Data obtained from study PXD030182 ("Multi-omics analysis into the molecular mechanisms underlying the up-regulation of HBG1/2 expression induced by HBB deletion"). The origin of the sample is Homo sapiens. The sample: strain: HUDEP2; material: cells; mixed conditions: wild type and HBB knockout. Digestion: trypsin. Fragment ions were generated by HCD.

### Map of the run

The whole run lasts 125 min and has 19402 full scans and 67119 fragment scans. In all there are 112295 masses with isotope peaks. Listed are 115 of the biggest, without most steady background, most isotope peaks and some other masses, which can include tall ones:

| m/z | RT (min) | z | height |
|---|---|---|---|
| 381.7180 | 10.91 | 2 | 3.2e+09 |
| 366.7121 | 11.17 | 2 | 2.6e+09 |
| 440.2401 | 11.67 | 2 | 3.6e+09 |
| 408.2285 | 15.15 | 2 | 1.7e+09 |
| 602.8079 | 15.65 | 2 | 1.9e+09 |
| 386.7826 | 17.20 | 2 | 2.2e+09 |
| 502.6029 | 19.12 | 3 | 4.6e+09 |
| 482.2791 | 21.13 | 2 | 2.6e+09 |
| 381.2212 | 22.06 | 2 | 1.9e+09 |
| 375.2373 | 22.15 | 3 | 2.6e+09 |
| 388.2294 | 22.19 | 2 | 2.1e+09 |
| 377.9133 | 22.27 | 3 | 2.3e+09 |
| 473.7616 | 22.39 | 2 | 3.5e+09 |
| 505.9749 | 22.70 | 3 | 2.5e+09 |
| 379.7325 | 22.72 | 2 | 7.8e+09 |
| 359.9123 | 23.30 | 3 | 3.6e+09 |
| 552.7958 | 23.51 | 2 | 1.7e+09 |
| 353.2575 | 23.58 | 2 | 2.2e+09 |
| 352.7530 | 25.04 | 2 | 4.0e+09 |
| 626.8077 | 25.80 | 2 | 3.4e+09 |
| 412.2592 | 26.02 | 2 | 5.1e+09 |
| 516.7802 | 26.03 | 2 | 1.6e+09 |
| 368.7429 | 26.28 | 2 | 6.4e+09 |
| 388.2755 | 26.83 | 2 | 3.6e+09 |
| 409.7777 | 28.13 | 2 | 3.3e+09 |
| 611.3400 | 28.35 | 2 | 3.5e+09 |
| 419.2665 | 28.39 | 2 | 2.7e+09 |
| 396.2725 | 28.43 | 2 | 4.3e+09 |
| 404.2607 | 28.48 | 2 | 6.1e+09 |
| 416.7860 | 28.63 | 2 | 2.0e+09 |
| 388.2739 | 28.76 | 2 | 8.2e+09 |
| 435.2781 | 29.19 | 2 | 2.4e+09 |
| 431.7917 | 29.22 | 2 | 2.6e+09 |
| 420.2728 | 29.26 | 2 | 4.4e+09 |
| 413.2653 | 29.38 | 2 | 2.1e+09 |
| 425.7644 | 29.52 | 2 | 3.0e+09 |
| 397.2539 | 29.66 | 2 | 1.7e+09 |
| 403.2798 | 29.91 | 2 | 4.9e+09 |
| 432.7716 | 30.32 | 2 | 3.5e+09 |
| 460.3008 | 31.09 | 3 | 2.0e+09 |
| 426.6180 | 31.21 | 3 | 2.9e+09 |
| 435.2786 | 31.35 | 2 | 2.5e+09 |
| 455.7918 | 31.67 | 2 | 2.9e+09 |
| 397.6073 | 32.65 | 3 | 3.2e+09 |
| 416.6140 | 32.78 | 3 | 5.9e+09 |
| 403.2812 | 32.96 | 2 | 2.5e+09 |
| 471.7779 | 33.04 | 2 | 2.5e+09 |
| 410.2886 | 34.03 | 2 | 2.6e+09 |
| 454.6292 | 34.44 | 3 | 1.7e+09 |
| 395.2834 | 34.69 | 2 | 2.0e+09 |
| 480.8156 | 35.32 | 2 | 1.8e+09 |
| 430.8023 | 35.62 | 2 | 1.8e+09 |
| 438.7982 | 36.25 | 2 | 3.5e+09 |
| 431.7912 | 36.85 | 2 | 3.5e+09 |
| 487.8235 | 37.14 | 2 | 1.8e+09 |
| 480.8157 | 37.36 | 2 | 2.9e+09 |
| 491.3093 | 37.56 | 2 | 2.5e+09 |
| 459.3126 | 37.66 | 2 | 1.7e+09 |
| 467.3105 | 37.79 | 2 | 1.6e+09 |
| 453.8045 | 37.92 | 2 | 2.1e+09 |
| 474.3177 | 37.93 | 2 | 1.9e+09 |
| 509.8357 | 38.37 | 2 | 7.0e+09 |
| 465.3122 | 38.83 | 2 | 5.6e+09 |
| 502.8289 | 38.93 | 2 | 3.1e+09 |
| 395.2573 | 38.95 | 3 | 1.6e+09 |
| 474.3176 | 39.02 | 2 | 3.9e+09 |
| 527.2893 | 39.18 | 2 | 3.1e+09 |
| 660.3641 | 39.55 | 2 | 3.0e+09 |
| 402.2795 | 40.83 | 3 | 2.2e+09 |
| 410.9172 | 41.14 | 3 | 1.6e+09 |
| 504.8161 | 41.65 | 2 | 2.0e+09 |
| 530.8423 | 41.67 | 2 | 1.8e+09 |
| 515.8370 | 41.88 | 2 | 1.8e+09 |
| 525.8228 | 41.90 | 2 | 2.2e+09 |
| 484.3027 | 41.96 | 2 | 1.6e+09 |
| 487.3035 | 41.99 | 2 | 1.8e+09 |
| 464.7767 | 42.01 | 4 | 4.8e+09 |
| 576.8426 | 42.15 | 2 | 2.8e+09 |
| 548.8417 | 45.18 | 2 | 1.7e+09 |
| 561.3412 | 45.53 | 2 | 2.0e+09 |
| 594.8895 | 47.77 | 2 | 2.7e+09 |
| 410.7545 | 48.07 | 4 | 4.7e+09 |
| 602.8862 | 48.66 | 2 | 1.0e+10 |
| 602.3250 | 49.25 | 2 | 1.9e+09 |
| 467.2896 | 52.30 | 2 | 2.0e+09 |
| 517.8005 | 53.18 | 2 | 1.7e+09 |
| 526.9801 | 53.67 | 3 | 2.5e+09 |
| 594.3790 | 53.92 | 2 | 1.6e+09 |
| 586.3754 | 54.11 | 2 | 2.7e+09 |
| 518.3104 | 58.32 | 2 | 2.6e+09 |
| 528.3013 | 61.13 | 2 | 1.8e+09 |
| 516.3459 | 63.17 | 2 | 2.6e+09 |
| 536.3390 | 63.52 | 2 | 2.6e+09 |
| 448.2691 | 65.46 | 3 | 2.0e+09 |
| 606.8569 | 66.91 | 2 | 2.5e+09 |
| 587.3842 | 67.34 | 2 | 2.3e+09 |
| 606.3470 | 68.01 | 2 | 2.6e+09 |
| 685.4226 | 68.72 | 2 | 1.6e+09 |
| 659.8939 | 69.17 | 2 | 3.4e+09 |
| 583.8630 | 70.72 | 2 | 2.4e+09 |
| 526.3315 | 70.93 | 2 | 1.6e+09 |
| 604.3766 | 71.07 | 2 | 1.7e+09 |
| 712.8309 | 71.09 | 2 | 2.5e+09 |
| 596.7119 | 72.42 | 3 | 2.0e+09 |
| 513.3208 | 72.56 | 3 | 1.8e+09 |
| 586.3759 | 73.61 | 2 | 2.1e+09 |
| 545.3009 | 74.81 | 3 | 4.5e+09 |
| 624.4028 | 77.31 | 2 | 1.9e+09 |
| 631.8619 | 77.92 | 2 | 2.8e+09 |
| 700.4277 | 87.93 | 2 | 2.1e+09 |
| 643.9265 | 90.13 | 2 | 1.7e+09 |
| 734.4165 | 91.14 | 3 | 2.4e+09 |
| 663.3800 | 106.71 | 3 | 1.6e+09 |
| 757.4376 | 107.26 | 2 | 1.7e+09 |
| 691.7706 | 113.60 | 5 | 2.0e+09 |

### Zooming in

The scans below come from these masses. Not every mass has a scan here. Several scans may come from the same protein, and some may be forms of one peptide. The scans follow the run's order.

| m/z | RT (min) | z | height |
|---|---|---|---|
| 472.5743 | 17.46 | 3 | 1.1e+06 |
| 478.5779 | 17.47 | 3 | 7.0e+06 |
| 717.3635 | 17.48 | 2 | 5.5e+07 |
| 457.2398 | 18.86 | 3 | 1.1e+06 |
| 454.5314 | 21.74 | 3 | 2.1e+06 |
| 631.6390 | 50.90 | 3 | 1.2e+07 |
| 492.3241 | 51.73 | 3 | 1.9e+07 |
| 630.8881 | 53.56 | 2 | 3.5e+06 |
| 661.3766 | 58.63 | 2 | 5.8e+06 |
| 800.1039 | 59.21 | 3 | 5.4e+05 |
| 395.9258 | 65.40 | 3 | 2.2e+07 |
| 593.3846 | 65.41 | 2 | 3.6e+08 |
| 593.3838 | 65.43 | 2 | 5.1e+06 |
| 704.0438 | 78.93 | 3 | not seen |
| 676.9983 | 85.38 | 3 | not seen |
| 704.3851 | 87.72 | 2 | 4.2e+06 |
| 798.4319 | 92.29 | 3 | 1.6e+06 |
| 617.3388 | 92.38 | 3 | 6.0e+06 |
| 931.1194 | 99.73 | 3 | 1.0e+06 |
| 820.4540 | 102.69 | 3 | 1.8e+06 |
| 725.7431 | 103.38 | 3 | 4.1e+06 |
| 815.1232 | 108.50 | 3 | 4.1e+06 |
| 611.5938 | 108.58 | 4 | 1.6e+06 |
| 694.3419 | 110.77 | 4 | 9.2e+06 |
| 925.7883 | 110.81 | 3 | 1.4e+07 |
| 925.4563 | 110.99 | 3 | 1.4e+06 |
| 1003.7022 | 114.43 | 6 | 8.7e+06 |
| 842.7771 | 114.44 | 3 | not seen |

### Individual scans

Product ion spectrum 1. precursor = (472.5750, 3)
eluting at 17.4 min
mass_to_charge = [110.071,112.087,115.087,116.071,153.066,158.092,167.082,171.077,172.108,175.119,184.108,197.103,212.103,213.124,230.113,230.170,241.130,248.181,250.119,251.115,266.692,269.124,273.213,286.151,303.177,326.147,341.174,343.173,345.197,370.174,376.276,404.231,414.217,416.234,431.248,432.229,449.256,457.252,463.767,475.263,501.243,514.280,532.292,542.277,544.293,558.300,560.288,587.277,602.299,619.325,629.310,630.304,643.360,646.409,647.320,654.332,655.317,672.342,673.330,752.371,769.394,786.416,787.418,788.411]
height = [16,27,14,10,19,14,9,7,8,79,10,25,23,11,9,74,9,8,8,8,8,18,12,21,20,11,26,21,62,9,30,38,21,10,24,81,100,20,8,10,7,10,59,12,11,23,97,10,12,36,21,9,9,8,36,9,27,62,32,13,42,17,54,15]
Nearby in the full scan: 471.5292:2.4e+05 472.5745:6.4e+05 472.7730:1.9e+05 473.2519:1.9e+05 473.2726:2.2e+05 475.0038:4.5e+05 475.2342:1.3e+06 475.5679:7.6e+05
Assignments:
y1 +R: 175.119
y2 +Q: 303.177
y4 +AT: 475.263
y5 +T(-h2o): 558.300
y6 +N: 672.342
y7 +P: 769.394
b1 +(tmt)-D: 345.197
b2 +S: 432.229
b3 +Q: 560.288
b4 +S: 647.320
y1-NH3: 158.092
y2-NH3: 286.151
y4-H2O: 457.252
y6-H2O: 654.332
y6-NH3: 655.317
y7-NH3: 752.371
b2-H2O: 414.217
b3-H2O: 542.277
b4-H2O: 629.310
a3: 532.292
a4: 619.325
int. PN-CO: 184.108
int. PN: 212.103
int. TQ: 230.113
int. NT(-h2o)A-H2O: 251.115
int. NT(-h2o)A: 269.124
int. NT(-h2o)AT: 370.174
R-NH3 immonium: 112.087
intact tag: 230.170
What it could be:
  (tmt)-DSQSPNT(-h2o)ATQR 80%
  (tmt)-DSQSPNTAT(-h2o)QR 5%
These differ only in where the modification sits.

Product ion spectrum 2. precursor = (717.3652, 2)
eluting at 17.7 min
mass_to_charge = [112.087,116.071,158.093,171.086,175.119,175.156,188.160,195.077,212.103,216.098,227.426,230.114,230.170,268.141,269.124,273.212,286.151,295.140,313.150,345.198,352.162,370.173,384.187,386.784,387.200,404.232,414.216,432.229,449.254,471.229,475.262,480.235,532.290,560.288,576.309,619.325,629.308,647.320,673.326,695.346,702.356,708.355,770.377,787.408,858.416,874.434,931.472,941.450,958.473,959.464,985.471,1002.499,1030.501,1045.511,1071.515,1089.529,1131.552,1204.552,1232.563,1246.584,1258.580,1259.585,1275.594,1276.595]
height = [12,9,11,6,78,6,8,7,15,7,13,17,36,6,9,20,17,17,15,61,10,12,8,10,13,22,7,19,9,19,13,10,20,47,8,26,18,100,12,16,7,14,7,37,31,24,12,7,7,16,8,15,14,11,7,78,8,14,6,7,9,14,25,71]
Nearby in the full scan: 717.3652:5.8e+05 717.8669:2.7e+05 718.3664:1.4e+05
Assignments:
y1 +R: 175.119
y4 +ATQ: 475.262
y5 +T: 576.309
y7 +PN: 787.408
y8 +S: 874.434
y9 +Q: 1002.499
y10 +S: 1089.529
b1 +(tmt)-D: 345.198
b2 +S: 432.229
b3 +Q: 560.288
b4 +S: 647.320
b6 +PN: 858.416
b7 +T: 959.464
b8 +A: 1030.501
b9 +T: 1131.552
y1-NH3: 158.093
y2-NH3: 286.151
y3-NH3: 387.200
y6-NH3: 673.326
y7-NH3: 770.377
y9-NH3: 985.471
y10-H2O: 1071.515
b2-H2O: 414.216
b4-H2O: 629.308
b7-H2O: 941.450
a3: 532.290
a4: 619.325
a7: 931.472
p-H2O++: 708.355
int. PN: 212.103
int. SQ: 216.098
int. TQ: 230.114
int. QSP-H2O: 295.140
int. QSP: 313.150
int. PNTA: 384.187
R-NH3 immonium: 112.087
intact tag: 230.170
What it could be:
  (tmt)-DSQSPNTATQR 99%

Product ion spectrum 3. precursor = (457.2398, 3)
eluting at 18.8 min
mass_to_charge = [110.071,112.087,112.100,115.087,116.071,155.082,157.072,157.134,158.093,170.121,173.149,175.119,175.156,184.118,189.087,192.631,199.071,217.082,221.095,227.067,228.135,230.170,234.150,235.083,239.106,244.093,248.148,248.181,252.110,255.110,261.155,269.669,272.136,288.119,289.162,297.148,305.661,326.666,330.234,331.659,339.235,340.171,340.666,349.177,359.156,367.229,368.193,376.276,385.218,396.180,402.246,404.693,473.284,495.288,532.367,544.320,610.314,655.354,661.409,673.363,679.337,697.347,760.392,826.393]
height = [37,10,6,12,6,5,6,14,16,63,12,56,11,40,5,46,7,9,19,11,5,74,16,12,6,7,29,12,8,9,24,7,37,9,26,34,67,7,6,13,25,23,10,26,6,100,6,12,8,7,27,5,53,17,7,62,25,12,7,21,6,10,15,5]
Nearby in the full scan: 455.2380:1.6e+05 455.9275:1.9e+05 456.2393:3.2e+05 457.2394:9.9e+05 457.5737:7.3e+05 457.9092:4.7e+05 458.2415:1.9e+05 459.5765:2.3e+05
Assignments:
y1 +R: 175.119
y2 +N: 289.162
y3 +I: 402.246
y4 +A: 473.284
y5 +A: 544.320
y6 +E: 673.363
y7 +S: 760.392
b1 +(tmt)-H: 367.229
b1++: 184.118
b2 +Q: 495.288
b2++: 248.148
b3 +D: 610.314
b3++: 305.661
b4 +S: 697.347
b4++: 349.177
b5 +E: 826.393
y1-NH3: 158.093
y2-NH3: 272.136
y3-NH3: 385.218
y6-H2O: 655.354
b3-NH3++: 297.148
b4-H2O: 679.337
b4-H2O++: 340.171
b4-NH3++: 340.666
b5-H2O++: 404.693
a1: 339.235
int. SE-CO: 189.087
int. SE-H2O: 199.071
int. SE: 217.082
int. IN: 228.135
int. QD: 244.093
int. SEA: 288.119
int. SEAA: 359.156
H immonium: 110.071
R-NH3 immonium: 112.087
intact tag: 230.170
What it could be:
  (tmt)-HQDSEAAINR 99%

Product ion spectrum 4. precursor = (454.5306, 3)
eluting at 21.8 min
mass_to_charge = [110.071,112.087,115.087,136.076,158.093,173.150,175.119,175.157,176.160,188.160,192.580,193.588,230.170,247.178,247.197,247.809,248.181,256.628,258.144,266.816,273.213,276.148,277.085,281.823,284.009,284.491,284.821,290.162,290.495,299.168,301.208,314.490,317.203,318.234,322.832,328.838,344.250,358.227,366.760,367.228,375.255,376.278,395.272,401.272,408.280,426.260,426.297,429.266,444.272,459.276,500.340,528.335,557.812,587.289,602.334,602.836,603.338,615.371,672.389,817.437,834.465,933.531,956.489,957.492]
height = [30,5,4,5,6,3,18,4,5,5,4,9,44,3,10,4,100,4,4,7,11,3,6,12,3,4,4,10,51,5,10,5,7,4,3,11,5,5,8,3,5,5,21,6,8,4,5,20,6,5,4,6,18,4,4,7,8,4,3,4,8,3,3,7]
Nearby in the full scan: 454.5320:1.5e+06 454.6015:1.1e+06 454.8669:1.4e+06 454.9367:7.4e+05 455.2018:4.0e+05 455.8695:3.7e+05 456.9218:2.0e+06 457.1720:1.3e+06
Assignments: none
What it could be: unknown

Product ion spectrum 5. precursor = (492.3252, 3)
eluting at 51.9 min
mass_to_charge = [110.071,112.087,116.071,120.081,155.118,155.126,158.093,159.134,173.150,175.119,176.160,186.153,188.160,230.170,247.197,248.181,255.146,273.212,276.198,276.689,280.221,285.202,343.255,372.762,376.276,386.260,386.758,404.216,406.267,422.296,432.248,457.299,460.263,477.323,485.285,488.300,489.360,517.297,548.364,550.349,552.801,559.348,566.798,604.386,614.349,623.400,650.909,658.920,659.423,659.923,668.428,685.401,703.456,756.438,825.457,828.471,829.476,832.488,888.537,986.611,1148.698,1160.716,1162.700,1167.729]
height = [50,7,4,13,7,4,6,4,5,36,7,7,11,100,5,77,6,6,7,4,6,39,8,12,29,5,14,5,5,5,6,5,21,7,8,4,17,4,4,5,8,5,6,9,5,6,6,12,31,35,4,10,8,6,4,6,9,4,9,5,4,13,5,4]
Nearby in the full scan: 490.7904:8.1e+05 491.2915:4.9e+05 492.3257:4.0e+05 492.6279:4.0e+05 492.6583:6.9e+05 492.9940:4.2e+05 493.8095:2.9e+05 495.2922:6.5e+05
Assignments:
y1 +K(tmt): 376.276
y2 +L: 489.360
y3 +D: 604.386
y4 +V: 703.456
y6 +GQ: 888.537
b3++ +(tmt)-K(tmt)GQ: 386.758
b5 +VD: 986.611
b6++ +L: 550.349
intact tag: 230.170
What it could be:
  (tmt)-K(tmt)GQVDLK(tmt) 80%
  something else 20%

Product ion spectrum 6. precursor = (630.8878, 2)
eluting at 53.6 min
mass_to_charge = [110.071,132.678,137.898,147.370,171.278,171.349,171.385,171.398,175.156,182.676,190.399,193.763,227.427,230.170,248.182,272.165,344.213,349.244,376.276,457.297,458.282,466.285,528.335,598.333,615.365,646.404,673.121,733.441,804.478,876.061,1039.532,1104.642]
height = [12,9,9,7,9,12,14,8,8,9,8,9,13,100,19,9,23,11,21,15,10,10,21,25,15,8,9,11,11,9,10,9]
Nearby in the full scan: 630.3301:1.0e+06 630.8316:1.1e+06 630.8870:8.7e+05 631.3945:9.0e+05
Assignments:
y1 +K(tmt): 376.276
y4 +VGN: 646.404
y5 +S: 733.441
y6 +A: 804.478
b1 +(tmt)-N: 344.213
b2 +L: 457.297
b3 +A: 528.335
b4 +S: 615.365
intact tag: 230.170
What it could be:
  (tmt)-NLASVGNK(tmt) 98%

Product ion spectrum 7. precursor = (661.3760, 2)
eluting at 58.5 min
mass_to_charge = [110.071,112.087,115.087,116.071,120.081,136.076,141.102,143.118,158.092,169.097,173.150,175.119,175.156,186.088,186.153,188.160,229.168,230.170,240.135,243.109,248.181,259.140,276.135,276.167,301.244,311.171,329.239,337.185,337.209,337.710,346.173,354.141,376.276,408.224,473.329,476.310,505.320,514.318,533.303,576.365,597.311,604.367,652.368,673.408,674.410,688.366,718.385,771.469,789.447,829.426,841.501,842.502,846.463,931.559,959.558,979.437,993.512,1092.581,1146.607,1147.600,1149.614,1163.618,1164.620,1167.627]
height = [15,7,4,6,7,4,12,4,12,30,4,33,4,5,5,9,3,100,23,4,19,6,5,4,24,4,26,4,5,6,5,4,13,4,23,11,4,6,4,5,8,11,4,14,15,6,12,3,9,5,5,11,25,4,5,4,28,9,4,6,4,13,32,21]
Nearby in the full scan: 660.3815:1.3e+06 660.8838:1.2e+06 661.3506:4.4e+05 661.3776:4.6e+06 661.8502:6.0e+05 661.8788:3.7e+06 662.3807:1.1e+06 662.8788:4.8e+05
Assignments:
y1 +R: 175.119
y2 +T: 276.167
y5 +GLS: 533.303
y7 +GQ: 718.385
y9 +FQ: 993.512
b1 +(tmt)-V: 329.239
b2 +F: 476.310
b3 +Q: 604.367
b5 +GQ: 789.447
b6 +G: 846.463
b7 +L: 959.558
y1-NH3: 158.092
y2-NH3: 259.140
y3-NH3: 346.173
a1: 301.244
a7: 931.559
p-H2O++: 652.368
int. GQG: 243.109
R-NH3 immonium: 112.087
F immonium: 120.081
intact tag: 230.170
What it could be:
  (tmt)-VFQGQGLSTR 99%

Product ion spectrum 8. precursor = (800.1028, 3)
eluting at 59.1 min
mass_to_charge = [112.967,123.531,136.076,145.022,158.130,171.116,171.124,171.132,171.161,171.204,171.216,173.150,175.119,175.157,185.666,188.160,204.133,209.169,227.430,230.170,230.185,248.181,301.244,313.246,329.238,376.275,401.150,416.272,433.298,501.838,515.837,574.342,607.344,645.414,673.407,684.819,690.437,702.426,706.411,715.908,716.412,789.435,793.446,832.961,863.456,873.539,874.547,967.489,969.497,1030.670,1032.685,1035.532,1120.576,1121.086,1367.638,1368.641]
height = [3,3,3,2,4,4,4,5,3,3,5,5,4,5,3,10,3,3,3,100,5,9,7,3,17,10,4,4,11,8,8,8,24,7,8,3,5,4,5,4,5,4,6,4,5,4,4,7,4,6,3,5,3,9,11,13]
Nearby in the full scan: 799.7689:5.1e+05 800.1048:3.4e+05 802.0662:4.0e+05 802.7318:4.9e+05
Assignments:
y1 +K[+229.1629]: 376.275
y2 +G: 433.298
y3 +C[+71.0371]: 607.344
y4 +V: 706.411
y5 +S: 793.446
y6 +C[+71.0371]: 967.489
y9 +PC[+71.0371]E: 1367.638
b1 +[+229.1629]-V: 329.238
b2 +S: 416.272
b4 +TG: 574.342
b5 +V: 673.407
b6 +K[+229.1629]: 1030.670
b6++: 515.837
b9++ +PC[+71.0371]E: 715.908
a1: 301.244
a5: 645.414
int. PC[+71.0371]E: 401.150
intact tag: 230.170
b9++ isotope: 716.412
y9 isotope: 1368.641
What it could be:
  [+229.1629]-VSTGVK[+229.1629]PC[+71.0371]EC[+71.0371]SVC[+71.0371]GK[+229.1629] via the M+1 peak 90%

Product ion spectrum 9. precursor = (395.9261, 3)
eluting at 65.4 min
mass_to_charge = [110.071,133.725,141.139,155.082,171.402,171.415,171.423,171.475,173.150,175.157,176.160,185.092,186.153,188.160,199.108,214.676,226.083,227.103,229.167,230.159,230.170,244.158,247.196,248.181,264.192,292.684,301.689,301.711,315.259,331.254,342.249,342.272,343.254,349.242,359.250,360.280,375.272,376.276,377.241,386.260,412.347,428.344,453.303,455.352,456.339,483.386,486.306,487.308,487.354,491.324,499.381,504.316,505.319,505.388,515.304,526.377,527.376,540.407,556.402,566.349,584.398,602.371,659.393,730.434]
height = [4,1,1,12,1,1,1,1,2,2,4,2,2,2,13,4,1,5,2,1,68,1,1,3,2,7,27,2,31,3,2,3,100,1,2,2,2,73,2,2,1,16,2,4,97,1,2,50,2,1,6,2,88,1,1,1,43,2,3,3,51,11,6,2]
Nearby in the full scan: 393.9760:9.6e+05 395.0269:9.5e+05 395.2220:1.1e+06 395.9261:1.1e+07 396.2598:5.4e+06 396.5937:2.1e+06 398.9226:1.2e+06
Assignments:
y1 +K(tmt): 376.276
y2 +E: 505.319
y3 +P: 602.371
y3++: 301.689
y4 +G: 659.393
y5 +A: 730.434
b1 +(tmt)-L: 343.254
b2 +I: 456.339
b3 +A: 527.376
b4 +G: 584.398
y1-NH3: 359.250
y2-H2O: 487.308
y2-H2O++: 244.158
y3-H2O++: 292.684
a1: 315.259
a2: 428.344
a3: 499.381
a4: 556.402
int. GP: 155.082
int. PE-CO: 199.108
int. PE: 227.103
intact tag: 230.170
What it could be:
  (tmt)-LIAGPEK(tmt) 99%

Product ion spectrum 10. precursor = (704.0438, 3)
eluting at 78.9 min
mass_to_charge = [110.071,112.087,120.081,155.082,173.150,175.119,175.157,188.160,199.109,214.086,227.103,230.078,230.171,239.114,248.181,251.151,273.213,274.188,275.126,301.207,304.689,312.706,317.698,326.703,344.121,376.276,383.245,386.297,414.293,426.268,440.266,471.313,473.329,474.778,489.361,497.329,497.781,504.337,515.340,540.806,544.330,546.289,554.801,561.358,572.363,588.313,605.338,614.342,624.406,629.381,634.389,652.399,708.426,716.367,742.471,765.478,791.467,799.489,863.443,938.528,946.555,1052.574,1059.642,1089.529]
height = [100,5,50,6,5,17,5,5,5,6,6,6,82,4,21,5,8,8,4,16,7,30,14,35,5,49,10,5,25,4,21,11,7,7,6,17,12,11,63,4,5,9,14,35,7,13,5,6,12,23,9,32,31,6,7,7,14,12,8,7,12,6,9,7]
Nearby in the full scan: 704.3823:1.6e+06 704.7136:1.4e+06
Assignments:
y1 +K(tmt): 376.276
y2 +Q: 504.337
y3 +G: 561.358
y4 +F: 708.426
b1 +(tmt)-A: 301.207
b2 +I: 414.293
b3 +T: 515.340
b4 +H: 652.399
b4++: 326.703
b5 +L: 765.478
b5++: 383.245
b6++ +N: 440.266
b7++ +N(deam): 497.781
b8++ +N: 554.801
y3-NH3: 544.330
y5-CH4SO: 791.467
y6-CH4SO: 938.528
y7-CH4SO: 1052.574
b3-H2O: 497.329
b4-H2O: 634.389
b4-H2O++: 317.698
b8-NH3++: 546.289
a1: 273.213
a2: 386.297
a4: 624.406
int. NN(deam): 230.078
int. TH: 239.114
int. HL: 251.151
int. NN(deam)N: 344.121
H immonium: 110.071
F immonium: 120.081
intact tag: 230.171
What it could be:
  (tmt)-AITHLNN(deam)NFM(ox)FGQK(tmt) 90%
  (tmt)-AITHLNNN(deam)FM(ox)FGQK(tmt) 5%
These differ only in where the modification sits.

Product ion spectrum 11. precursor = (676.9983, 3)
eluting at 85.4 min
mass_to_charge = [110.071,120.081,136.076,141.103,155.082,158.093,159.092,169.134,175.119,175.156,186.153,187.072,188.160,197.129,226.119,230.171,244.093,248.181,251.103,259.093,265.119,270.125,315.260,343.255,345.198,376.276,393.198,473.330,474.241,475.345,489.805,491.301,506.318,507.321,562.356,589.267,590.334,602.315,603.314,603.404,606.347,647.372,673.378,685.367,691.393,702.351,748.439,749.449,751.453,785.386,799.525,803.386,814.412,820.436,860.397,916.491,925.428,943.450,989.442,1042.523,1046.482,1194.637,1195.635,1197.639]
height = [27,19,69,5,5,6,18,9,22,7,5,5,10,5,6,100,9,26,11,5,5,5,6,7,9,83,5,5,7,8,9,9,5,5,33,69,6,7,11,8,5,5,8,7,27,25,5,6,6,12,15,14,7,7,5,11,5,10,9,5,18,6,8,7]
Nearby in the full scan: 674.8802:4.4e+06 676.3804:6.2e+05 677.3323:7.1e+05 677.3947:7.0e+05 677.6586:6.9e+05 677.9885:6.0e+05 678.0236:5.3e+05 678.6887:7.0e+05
Assignments:
y1 +K(tmt): 376.276
y2 +W: 562.356
y3 +E: 691.393
y4 +E: 820.436
b1 +(tmt)-D: 345.198
b2 +E: 474.241
b3 +D: 589.267
b4 +L: 702.351
b7 +TQD: 1046.482
b5-H2O: 785.386
int. QD: 244.093
int. EE: 259.093
Y immonium: 136.076
W immonium: 159.092
intact tag: 230.171
What it could be:
  (tmt)-DEDLTQDYEEWK(tmt) 99%

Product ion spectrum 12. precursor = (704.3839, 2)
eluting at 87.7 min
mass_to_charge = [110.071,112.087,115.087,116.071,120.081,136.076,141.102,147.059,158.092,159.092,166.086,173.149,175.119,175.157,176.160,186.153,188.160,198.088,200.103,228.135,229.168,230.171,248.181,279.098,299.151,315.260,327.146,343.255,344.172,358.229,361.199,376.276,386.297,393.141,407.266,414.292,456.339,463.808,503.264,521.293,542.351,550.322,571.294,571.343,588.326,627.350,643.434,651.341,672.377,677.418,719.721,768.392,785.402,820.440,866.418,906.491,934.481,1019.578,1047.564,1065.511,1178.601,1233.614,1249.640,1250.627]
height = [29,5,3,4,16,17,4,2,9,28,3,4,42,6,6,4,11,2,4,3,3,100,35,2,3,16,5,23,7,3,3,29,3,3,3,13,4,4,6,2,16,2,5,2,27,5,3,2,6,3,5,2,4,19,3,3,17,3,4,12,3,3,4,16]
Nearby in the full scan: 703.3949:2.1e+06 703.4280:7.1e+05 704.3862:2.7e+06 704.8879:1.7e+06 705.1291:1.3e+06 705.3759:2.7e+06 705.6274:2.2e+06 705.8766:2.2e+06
Assignments:
y1 +R: 175.119
y2 +W: 361.199
y4 +NL: 588.326
y6 +YD: 866.418
y8 +AQ: 1065.511
b1 +(tmt)-L: 343.255
b2 +A: 414.292
b3 +Q: 542.351
b5 +YD: 820.440
b6 +N: 934.481
b7 +L: 1047.564
y1-NH3: 158.092
y2-NH3: 344.172
y4-NH3: 571.294
a1: 315.260
a2: 386.297
a6: 906.491
a7: 1019.578
int. AQ: 200.103
int. NL: 228.135
int. YD: 279.098
int. YDN: 393.141
R-NH3 immonium: 112.087
Y immonium: 136.076
W immonium: 159.092
intact tag: 230.171
What it could be:
  (tmt)-LAQYDNLWR 99%

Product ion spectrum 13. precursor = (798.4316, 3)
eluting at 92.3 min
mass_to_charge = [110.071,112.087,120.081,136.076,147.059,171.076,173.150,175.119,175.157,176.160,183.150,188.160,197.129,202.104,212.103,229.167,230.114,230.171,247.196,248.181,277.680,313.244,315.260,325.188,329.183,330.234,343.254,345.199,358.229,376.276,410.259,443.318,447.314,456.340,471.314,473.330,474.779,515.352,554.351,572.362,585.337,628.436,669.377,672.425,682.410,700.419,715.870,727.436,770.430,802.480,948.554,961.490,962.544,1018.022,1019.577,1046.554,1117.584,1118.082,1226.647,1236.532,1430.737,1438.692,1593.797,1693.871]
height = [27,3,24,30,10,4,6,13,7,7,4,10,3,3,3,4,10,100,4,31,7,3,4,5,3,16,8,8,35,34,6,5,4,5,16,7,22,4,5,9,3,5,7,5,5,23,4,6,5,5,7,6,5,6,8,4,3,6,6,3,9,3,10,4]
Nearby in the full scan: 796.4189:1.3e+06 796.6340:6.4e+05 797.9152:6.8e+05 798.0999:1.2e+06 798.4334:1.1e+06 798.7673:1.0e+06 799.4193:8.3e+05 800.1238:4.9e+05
Assignments:
y1 +K[+229.1629]: 376.276
y4++ +C[+71.0371]LR: 410.259
y5 +E: 948.554
y5++: 474.779
y7 +YD: 1226.647
y9 +GF: 1430.737
y9++: 715.870
y10 +Y: 1593.797
y13++ +TQV: 961.490
y14++ +I: 1018.022
b1 +[+229.1629]-Q: 358.229
b2 +I: 471.314
b3 +T: 572.362
b4 +Q: 700.419
b6 +VY: 962.544
b7 +G: 1019.577
y2-NH3: 515.352
y3-NH3: 628.436
y4-NH3: 802.480
y6-NH3: 1046.554
b3-H2O: 554.351
b4-H2O: 682.410
a1: 330.234
a2: 443.318
a4: 672.425
int. TQ-H2O: 212.103
int. TQ: 230.114
int. TQV: 329.183
R-NH3 immonium: 112.087
F immonium: 120.081
Y immonium: 136.076
intact tag: 230.171
What it could be:
  [+229.1629]-QITQVYGFYDEC[+71.0371]LRK[+229.1629] via the M+1 peak 90%

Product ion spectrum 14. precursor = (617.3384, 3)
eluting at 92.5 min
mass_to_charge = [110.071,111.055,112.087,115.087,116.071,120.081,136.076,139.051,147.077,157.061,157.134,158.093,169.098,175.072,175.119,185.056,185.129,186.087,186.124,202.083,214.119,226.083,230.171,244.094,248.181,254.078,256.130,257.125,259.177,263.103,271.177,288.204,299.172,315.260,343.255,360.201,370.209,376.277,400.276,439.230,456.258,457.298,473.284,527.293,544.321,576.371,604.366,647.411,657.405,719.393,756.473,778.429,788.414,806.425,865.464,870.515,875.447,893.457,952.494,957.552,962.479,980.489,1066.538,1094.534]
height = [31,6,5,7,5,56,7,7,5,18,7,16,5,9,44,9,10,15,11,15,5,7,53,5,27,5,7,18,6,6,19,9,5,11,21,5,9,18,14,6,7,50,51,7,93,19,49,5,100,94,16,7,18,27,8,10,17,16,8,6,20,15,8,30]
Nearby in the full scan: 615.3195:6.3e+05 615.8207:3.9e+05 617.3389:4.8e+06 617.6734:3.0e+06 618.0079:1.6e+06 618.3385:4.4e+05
Assignments:
y1 +R: 175.119
y2 +L: 288.204
y4 +GQ: 473.284
y5 +A: 544.321
y6 +L: 657.405
y7 +V: 756.473
y8 +N: 870.515
y9 +S: 957.552
b1 +(tmt)-L: 343.255
b2 +G: 400.276
b3 +G: 457.298
b4 +F: 604.366
b5 +D: 719.393
b6 +S: 806.425
b7 +S: 893.457
b8 +S: 980.489
b9 +N: 1094.534
y1-NH3: 158.093
y2-NH3: 271.177
y4-NH3: 456.258
y5-NH3: 527.293
b6-H2O: 788.414
b7-H2O: 875.447
b8-H2O: 962.479
a1: 315.260
a4: 576.371
a6: 778.429
a7: 865.464
a8: 952.494
a9: 1066.538
int. SS-CO: 147.077
int. SS-H2O: 157.061
int. LA-CO: 157.134
int. SS: 175.072
int. LA: 185.129
int. GQ: 186.087
int. NV-CO: 186.124
int. SN: 202.083
int. NV: 214.119
int. AGQ: 257.125
int. FD: 263.103
int. GQL: 299.172
int. LAGQ: 370.209
R-NH3 immonium: 112.087
F immonium: 120.081
intact tag: 230.171
What it could be:
  (tmt)-LGGFDSSSNVLAGQLR 99%

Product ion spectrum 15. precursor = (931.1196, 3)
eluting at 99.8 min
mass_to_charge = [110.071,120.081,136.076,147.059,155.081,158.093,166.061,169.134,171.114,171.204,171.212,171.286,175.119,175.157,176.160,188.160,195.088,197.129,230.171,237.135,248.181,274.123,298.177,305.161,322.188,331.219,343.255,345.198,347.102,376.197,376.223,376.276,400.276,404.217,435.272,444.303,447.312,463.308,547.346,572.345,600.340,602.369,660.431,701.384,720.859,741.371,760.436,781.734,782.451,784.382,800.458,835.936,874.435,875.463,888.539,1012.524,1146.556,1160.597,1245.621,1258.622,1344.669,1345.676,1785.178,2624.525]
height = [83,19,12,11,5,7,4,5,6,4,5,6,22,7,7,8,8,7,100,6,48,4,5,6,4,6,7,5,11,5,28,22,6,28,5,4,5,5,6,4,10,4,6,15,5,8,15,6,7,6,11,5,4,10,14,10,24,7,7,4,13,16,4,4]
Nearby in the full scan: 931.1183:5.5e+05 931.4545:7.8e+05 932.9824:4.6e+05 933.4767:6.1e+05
Assignments:
y1 +R: 175.119
y2 +F: 322.188
y3 +L: 435.272
b1 +[+229.1629]-C[+71.0371]: 404.217
b3 +PV: 600.340
b4 +T: 701.384
b5 +V: 800.458
b8 +C[+71.0371]GD: 1146.556
b9 +V: 1245.621
b12++ +HGQ: 784.382
y1-NH3: 158.093
y2-NH3: 305.161
y6-CH4SO: 760.436
y7-CH4SO: 875.463
y8-CH4SO: 1012.524
y11-CH4SO: 1344.669
b5-H2O: 782.451
a1: 376.223
a3: 572.345
int. PVT: 298.177
int. C[+71.0371]GD: 347.102
H immonium: 110.071
F immonium: 120.081
intact tag: 230.171
y11-CH4SO isotope: 1345.676
What it could be:
  [+229.1629]-C[+71.0371]PVTVC[+71.0371]GDVHGQFHDLM[+15.9949]ELFR via the M+1 peak 90%

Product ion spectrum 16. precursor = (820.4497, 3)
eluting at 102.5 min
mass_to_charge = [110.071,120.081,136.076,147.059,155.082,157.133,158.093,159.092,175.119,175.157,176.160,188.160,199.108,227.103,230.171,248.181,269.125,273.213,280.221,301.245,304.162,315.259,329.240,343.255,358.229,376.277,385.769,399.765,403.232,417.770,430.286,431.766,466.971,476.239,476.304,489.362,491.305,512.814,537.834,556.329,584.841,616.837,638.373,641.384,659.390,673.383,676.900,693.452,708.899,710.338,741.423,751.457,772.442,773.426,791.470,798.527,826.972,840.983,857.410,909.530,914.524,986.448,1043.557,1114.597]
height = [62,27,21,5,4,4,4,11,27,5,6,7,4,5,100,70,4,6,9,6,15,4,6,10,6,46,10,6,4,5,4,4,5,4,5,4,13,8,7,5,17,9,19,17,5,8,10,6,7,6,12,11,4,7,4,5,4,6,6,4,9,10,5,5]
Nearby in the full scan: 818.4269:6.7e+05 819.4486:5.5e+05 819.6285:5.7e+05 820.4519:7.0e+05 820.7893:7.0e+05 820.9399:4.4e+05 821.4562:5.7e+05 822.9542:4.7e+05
Assignments:
y1 +K(tmt): 376.277
y2 +D: 491.305
y3 +F: 638.373
y4 +L: 751.457
y5 +Y: 914.524
y6 +E: 1043.557
y7 +A: 1114.597
b4++: 431.766
b8++: 616.837
b9++ +L: 673.383
b10++ +A: 708.899
b11++ +E: 773.426
b4-CH4SO: 798.527
F immonium: 120.081
Y immonium: 136.076
intact tag: 230.171
What it could be:
  (tmt)-K(tmt)M(ox)GAPESGLAEYLFDK(tmt) 90%

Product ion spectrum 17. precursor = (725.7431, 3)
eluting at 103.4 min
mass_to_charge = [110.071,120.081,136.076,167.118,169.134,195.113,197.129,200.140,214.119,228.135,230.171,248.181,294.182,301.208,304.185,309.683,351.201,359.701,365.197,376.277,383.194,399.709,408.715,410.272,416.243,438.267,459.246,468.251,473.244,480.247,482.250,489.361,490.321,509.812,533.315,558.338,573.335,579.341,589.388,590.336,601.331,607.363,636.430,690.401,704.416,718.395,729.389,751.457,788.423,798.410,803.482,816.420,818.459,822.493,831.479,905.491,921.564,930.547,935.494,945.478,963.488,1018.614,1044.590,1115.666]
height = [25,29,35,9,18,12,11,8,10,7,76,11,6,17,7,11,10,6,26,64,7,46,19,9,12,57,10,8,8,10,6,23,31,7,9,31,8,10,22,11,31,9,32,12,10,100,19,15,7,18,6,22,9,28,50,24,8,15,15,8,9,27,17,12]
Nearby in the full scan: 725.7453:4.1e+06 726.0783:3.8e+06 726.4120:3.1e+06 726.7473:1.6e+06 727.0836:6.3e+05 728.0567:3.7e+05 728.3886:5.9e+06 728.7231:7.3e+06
Assignments:
y1 +K(tmt): 376.277
y2 +I: 489.361
y3 +F: 636.430
y4 +D: 751.457
y5 +A: 822.493
y6 +V: 921.564
y7 +P: 1018.614
y7++: 509.812
y8 +P: 1115.666
y8++: 558.338
b1 +(tmt)-A: 301.208
b2 +H: 438.267
b3 +Y: 601.331
b4 +Q: 729.389
b4++: 365.197
b5 +S: 816.420
b5++: 408.715
b6 +F: 963.488
b6++: 482.250
b5-H2O: 798.410
b5-H2O++: 399.709
b6-H2O: 945.478
b6-H2O++: 473.244
a2: 410.272
a3: 573.335
a5: 788.423
a6: 935.494
int. PP-CO: 167.118
int. PV-CO: 169.134
int. PP: 195.113
int. PV: 197.129
int. PPV: 294.182
int. PVAD: 383.194
int. PPVAD: 480.247
H immonium: 110.071
F immonium: 120.081
Y immonium: 136.076
intact tag: 230.171
What it could be:
  (tmt)-AHYQSFPPPVADFIK(tmt) 90%

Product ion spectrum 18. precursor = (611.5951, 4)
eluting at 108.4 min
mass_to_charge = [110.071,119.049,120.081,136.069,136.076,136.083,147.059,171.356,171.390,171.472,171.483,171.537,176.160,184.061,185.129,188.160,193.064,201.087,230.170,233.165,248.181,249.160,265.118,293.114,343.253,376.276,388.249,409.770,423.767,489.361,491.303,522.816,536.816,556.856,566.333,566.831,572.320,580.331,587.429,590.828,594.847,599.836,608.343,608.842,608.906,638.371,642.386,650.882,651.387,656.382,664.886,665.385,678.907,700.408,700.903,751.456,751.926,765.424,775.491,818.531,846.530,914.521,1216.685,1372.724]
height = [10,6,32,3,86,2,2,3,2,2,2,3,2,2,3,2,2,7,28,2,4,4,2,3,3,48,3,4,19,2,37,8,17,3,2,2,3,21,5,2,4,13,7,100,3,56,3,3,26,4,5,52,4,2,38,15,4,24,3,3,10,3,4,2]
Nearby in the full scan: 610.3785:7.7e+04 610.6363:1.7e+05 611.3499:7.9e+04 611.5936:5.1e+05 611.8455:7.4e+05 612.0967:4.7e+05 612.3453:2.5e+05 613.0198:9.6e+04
Compared with scan 16, the neutral mass is about 15.98 Da lighter. Shared peaks include scan 16's y1, y2, y3, y4 and y5. Moved by the same mass, divided by the ion's charge: that scan's b4++ to 423.767, b8++ to 608.842, b9++ to 665.385, b10++ to 700.903, b11++ to 765.424.
Assignments:
y1 +K(tmt): 376.276
y2 +D: 491.303
y3 +F: 638.371
y4 +L: 751.456
y5 +Y: 914.521
b1 +(tmt)-K(tmt): 587.429
b3 +MG: 775.491
b3++: 388.249
b4 +A: 846.530
b4++: 423.767
b6++ +PE: 536.816
b7++ +S: 580.331
b8 +G: 1216.685
b8++: 608.842
b9++ +L: 665.385
b10++ +A: 700.903
b11++ +E: 765.424
b8-H2O++: 599.836
b9-H2O++: 656.382
a4: 818.531
int. LA: 185.129
int. AE: 201.087
int. EY-CO: 265.118
int. EY: 293.114
F immonium: 120.081
Y immonium: 136.076
intact tag: 230.170
What it could be:
  (tmt)-K(tmt)MGAPESGLAEYLFDK(tmt) 99%

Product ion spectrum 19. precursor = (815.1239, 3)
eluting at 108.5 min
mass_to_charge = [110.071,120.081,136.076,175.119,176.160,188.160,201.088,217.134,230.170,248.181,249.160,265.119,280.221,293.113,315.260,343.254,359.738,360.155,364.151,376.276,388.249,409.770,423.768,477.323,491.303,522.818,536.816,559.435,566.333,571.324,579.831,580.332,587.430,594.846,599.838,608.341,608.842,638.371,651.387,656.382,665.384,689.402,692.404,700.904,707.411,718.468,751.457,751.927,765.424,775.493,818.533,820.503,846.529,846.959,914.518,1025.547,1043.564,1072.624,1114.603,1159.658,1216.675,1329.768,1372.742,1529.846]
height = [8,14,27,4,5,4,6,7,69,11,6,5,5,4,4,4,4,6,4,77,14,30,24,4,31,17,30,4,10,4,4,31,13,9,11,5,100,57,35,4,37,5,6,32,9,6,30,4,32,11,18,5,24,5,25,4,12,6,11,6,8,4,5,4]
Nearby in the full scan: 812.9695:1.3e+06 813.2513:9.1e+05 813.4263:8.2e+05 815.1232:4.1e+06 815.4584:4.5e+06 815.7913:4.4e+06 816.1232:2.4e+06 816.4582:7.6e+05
Same neutral mass as scan 18, at another charge and at about the same time. Recurring here: that scan's b9++, b10++, b11++, y1, y2, y3, y4 and y5.
Assignments:
y1 +K(tmt): 376.276
y2 +D: 491.303
y3 +F: 638.371
y4 +L: 751.457
y5 +Y: 914.518
y6 +E: 1043.564
y7 +A: 1114.603
b1 +(tmt)-K(tmt): 587.430
b2 +M: 718.468
b2++: 359.738
b3 +G: 775.493
b3++: 388.249
b4 +A: 846.529
b4++: 423.768
b6 +PE: 1072.624
b6++: 536.816
b7 +S: 1159.658
b7++: 580.332
b8 +G: 1216.675
b8++: 608.842
b9 +L: 1329.768
b9++: 665.384
b10++ +A: 700.904
b11 +E: 1529.846
b11++: 765.424
b12++ +Y: 846.959
y6-H2O: 1025.547
b7-H2O++: 571.324
b8-H2O++: 599.838
b9-H2O++: 656.382
a1: 559.435
a4: 818.533
int. AE: 201.088
int. EY-CO: 265.119
int. EY: 293.113
int. AEY: 364.151
F immonium: 120.081
Y immonium: 136.076
intact tag: 230.170
What it could be:
  (tmt)-K(tmt)MGAPESGLAEYLFDK(tmt) 99%

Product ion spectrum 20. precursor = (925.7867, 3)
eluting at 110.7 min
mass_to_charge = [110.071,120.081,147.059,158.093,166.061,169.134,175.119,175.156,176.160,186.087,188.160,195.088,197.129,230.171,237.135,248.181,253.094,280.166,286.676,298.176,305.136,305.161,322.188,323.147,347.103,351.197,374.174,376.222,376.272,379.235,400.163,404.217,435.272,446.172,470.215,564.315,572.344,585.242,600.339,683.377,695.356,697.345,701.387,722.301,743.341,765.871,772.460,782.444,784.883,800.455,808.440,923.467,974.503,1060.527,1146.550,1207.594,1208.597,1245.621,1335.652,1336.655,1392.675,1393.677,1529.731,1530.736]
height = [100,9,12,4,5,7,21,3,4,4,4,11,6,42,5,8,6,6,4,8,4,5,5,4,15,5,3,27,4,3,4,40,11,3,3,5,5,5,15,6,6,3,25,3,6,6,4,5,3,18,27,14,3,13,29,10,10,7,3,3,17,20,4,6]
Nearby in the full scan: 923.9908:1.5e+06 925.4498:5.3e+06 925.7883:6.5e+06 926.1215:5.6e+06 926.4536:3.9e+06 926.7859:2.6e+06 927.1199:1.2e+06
Assignments:
y1 +R: 175.119
y2 +F: 322.188
y3 +L: 435.272
y4 +E: 564.315
y5 +M: 695.356
y6 +L: 808.440
y7 +D: 923.467
y8 +H: 1060.527
y9 +F: 1207.594
y10 +Q: 1335.652
y11 +G: 1392.675
y12 +H: 1529.731
b1 +[+229.1629]-C[+71.0371]: 404.217
b3 +PV: 600.339
b4 +T: 701.387
b5 +V: 800.455
b6 +C[+71.0371]: 974.503
b8 +GD: 1146.550
b9 +V: 1245.621
y1-NH3: 158.093
y2-NH3: 305.161
b4-H2O: 683.377
b5-H2O: 782.444
a1: 376.222
a3: 572.344
a5: 772.460
int. PV-CO: 169.134
int. GQ: 186.087
int. HG: 195.088
int. PV: 197.129
int. VH: 237.135
int. HD: 253.094
int. PVT-H2O: 280.166
int. PVT: 298.176
int. HGQ: 323.147
int. C[+71.0371]GD: 347.103
int. LME: 374.174
int. FHD: 400.163
int. VC[+71.0371]GD: 446.172
int. HGQF: 470.215
H immonium: 110.071
F immonium: 120.081
intact tag: 230.171
y9 isotope: 1208.597
y10 isotope: 1336.655
y11 isotope: 1393.677
y12 isotope: 1530.736
What it could be:
  [+229.1629]-C[+71.0371]PVTVC[+71.0371]GDVHGQFHDLMELFR via the M+1 peak 90%

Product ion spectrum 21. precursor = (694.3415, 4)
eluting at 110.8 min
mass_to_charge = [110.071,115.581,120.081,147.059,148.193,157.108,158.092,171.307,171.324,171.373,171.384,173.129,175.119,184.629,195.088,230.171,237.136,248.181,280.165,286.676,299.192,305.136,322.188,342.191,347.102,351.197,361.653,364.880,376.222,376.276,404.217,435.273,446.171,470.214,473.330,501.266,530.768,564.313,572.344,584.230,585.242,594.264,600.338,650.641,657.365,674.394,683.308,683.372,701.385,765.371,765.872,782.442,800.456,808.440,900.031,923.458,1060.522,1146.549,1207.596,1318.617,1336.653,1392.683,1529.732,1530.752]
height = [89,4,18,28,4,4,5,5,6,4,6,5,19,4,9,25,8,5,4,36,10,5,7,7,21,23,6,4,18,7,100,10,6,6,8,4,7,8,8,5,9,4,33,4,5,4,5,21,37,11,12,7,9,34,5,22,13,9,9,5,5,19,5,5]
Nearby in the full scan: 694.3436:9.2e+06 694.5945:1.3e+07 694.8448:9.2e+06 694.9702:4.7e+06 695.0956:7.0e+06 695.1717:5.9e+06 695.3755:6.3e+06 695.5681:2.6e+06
Assignments:
y1 +R: 175.119
y2 +F: 322.188
y3 +L: 435.273
y4 +E: 564.313
y6 +LM: 808.440
y7 +D: 923.458
y8 +H: 1060.522
y8++: 530.768
y9 +F: 1207.596
y11 +GQ: 1392.683
y12 +H: 1529.732
y12++: 765.371
b1 +[+229.1629]-C[+71.0371]: 404.217
b2 +P: 501.266
b3 +V: 600.338
b4 +T: 701.385
b5 +V: 800.456
b8 +C[+71.0371]GD: 1146.549
y1-H2O: 157.108
y1-NH3: 158.092
y10-NH3: 1318.617
b4-H2O: 683.372
b5-H2O: 782.442
a1: 376.222
a3: 572.344
int. HG: 195.088
int. VH: 237.136
int. C[+71.0371]GD: 347.102
int. VC[+71.0371]GD: 446.171
int. HGQF: 470.214
H immonium: 110.071
F immonium: 120.081
intact tag: 230.171
y12++ isotope: 765.872
What it could be:
  [+229.1629]-C[+71.0371]PVTVC[+71.0371]GDVHGQFHDLMELFR 90%

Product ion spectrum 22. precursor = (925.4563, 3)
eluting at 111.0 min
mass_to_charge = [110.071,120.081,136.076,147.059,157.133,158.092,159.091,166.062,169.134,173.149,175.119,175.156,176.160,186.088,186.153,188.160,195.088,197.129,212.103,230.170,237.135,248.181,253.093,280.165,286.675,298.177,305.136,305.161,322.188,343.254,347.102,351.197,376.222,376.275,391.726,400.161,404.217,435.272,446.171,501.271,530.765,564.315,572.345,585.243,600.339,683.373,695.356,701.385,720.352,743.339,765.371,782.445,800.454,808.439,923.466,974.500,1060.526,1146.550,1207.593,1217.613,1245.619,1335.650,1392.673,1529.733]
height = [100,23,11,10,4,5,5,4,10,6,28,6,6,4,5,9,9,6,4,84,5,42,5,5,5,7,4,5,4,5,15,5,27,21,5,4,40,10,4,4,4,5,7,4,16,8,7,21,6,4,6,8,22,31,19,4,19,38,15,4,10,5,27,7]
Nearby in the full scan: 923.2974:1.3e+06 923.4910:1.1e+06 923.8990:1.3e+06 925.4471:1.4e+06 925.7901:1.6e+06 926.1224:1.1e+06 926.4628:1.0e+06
Same neutral mass as scan 21, at another charge and at about the same time. The peaks in common include scan 21's y6, y7, y8, y8++, y9, y11, y12 and y12++.
Assignments:
y1 +R: 175.119
y2 +F: 322.188
y3 +L: 435.272
y4 +E: 564.315
y5 +M: 695.356
y6 +L: 808.439
y7 +D: 923.466
y8 +H: 1060.526
y8++: 530.765
y9 +F: 1207.593
y10 +Q: 1335.650
y11 +G: 1392.673
y12 +H: 1529.733
y12++: 765.371
b1 +[+229.1629]-C[+71.0371]: 404.217
b2 +P: 501.271
b3 +V: 600.339
b4 +T: 701.385
b5 +V: 800.454
b6 +C[+71.0371]: 974.500
b8 +GD: 1146.550
b9 +V: 1245.619
b11++ +HG: 720.352
y1-NH3: 158.092
y2-NH3: 305.161
b4-H2O: 683.373
b5-H2O: 782.445
a1: 376.222
a3: 572.345
int. PV-CO: 169.134
int. GQ: 186.088
int. HG: 195.088
int. PV: 197.129
int. VH: 237.135
int. HD: 253.093
int. PVT-H2O: 280.165
int. PVT: 298.177
int. C[+71.0371]GD: 347.102
int. FHD: 400.161
int. VC[+71.0371]GD: 446.171
H immonium: 110.071
F immonium: 120.081
intact tag: 230.170
What it could be:
  [+229.1629]-C[+71.0371]PVTVC[+71.0371]GDVHGQFHDLMELFR 90%

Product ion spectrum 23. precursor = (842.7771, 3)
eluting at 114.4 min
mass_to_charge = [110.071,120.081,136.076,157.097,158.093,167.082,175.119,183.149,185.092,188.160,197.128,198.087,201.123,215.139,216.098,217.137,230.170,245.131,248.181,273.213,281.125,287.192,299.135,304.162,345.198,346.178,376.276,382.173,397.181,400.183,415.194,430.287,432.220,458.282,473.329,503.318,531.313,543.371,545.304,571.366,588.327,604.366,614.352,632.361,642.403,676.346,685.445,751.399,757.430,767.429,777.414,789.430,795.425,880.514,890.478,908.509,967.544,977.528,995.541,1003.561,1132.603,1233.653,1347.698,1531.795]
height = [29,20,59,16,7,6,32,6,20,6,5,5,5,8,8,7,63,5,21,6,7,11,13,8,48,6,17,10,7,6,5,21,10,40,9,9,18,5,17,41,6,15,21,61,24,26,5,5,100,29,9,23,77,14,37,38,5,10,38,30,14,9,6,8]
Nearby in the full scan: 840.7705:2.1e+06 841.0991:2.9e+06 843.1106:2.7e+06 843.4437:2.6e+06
Assignments:
y1 +R: 175.119
y2 +E: 304.162
y3 +Q: 432.220
y4 +I: 545.304
y5 +M: 676.346
y6 +L: 789.430
y7 +T: 890.478
y8 +L: 1003.561
y9 +E: 1132.603
y10 +T: 1233.653
y11 +N: 1347.698
b1 +(tmt)-G: 287.192
b3 +PF: 531.313
b4 +T: 632.361
b5 +Y: 795.425
b6 +I: 908.509
b7 +S: 995.541
y1-NH3: 158.093
y3-NH3: 415.194
b4-H2O: 614.352
b5-H2O: 777.414
b7-H2O: 977.528
a3: 503.318
a4: 604.366
a5: 767.429
a6: 880.514
a7: 967.544
int. SP-CO: 157.097
int. SP-H2O: 167.082
int. SP: 185.092
int. LT-H2O: 197.128
int. NT-H2O: 198.087
int. IS: 201.123
int. LT: 215.139
int. NT: 216.098
int. LM-CO: 217.137
int. LM: 245.131
int. PSN-H2O: 281.125
int. PSN: 299.135
int. PFT: 346.178
int. PSNT: 400.183
F immonium: 120.081
Y immonium: 136.076
intact tag: 230.170
What it could be:
  (tmt)-GPFTYISPSNTELTLMIQER 99%

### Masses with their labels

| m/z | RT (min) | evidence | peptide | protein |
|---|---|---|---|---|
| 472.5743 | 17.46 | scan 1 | (tmt)-DSQSPNT(-h2o)ATQR (site uncertain) | TNPO2 |
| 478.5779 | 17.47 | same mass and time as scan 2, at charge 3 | (tmt)-DSQSPNTATQR | TNPO2 |
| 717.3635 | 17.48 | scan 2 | (tmt)-DSQSPNTATQR | TNPO2 |
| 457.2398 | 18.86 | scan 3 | (tmt)-HQDSEAAINR | FTH1 |
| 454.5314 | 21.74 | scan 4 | unlabelled | - |
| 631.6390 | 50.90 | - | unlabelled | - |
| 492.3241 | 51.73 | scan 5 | (tmt)-K(tmt)GQVDLK(tmt) (uncertain) | MIEF1, if the peptide is right |
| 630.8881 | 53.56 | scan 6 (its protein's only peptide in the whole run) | (tmt)-NLASVGNK(tmt) | ZNF670 (rests on one peptide) |
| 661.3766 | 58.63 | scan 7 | (tmt)-VFQGQGLSTR | ADGRE5 |
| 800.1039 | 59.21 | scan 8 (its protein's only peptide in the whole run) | [+229.1629]-VSTGVK[+229.1629]PC[+71.0371]EC[+71.0371]SVC[+71.0371]GK[+229.1629] via the M+1 peak | ZNF670 (rests on one peptide) |
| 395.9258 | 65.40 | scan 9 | (tmt)-LIAGPEK(tmt) | NAPRT |
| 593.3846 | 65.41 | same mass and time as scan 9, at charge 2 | (tmt)-LIAGPEK(tmt) | NAPRT |
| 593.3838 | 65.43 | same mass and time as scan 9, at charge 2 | (tmt)-LIAGPEK(tmt) | NAPRT |
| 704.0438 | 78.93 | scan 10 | (tmt)-AITHLNN(deam)NFM(ox)FGQK(tmt) (site uncertain) | HNRNPL |
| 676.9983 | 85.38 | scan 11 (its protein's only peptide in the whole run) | (tmt)-DEDLTQDYEEWK(tmt) | ORC6 (rests on one peptide) |
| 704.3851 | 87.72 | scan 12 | (tmt)-LAQYDNLWR | MIEF1 |
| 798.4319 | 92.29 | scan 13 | [+229.1629]-QITQVYGFYDEC[+71.0371]LRK[+229.1629] via the M+1 peak | PPP2CA (or a close relative) |
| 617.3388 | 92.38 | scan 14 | (tmt)-LGGFDSSSNVLAGQLR | NAPRT |
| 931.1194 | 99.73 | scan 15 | [+229.1629]-C[+71.0371]PVTVC[+71.0371]GDVHGQFHDLM[+15.9949]ELFR via the M+1 peak | PPP2CA (or a close relative) |
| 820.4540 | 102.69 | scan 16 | (tmt)-K(tmt)M(ox)GAPESGLAEYLFDK(tmt) | FTH1 |
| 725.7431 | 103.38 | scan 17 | (tmt)-AHYQSFPPPVADFIK(tmt) | TNPO2 |
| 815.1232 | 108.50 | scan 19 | (tmt)-K(tmt)MGAPESGLAEYLFDK(tmt) | FTH1 |
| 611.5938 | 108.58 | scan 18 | (tmt)-K(tmt)MGAPESGLAEYLFDK(tmt) | FTH1 |
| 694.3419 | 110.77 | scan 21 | [+229.1629]-C[+71.0371]PVTVC[+71.0371]GDVHGQFHDLMELFR | PPP2CA (or a close relative) |
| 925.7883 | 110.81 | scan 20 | [+229.1629]-C[+71.0371]PVTVC[+71.0371]GDVHGQFHDLMELFR via the M+1 peak | PPP2CA (or a close relative) |
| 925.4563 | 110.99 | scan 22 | [+229.1629]-C[+71.0371]PVTVC[+71.0371]GDVHGQFHDLMELFR | PPP2CA (or a close relative) |
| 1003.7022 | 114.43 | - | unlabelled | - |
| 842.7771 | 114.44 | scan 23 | (tmt)-GPFTYISPSNTELTLMIQER | ADGRE5 |

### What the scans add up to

- Scans 1, 2 and 17: 2 peptides of Transportin-2 (TNPO2, O14787). These scans cover residues 19-29 and 76-90 of its 897 residues.
- Scans 3, 16, 18 and 19: 2 peptides of Ferritin heavy chain (FTH1, P02794). These scans cover residues 14-23 and 158-173 of its 183 residues.
- Scans 6 and 8: 2 peptides of Zinc finger protein 670 (ZNF670, Q9BS34). These scans cover residues 39-46 and 96-110 of its 389 residues.
- Scans 7 and 23: 2 peptides of Adhesion G protein-coupled receptor E5 (ADGRE5, P48960). These scans cover residues 348-367 and 644-653 of its 835 residues.
- Scans 9 and 14: 2 peptides of Nicotinate phosphoribosyltransferase (NAPRT, Q6XQN6). These scans cover residues 157-163 and 188-203 of its 538 residues.
- Scans 13, 15, 20, 21 and 22: 2 peptides of Serine/threonine-protein phosphatase 2A catalytic subunit alpha isoform (PPP2CA, P67775). These scans cover residues 50-70 and 122-136 of its 309 residues. Each could also come from a close relative.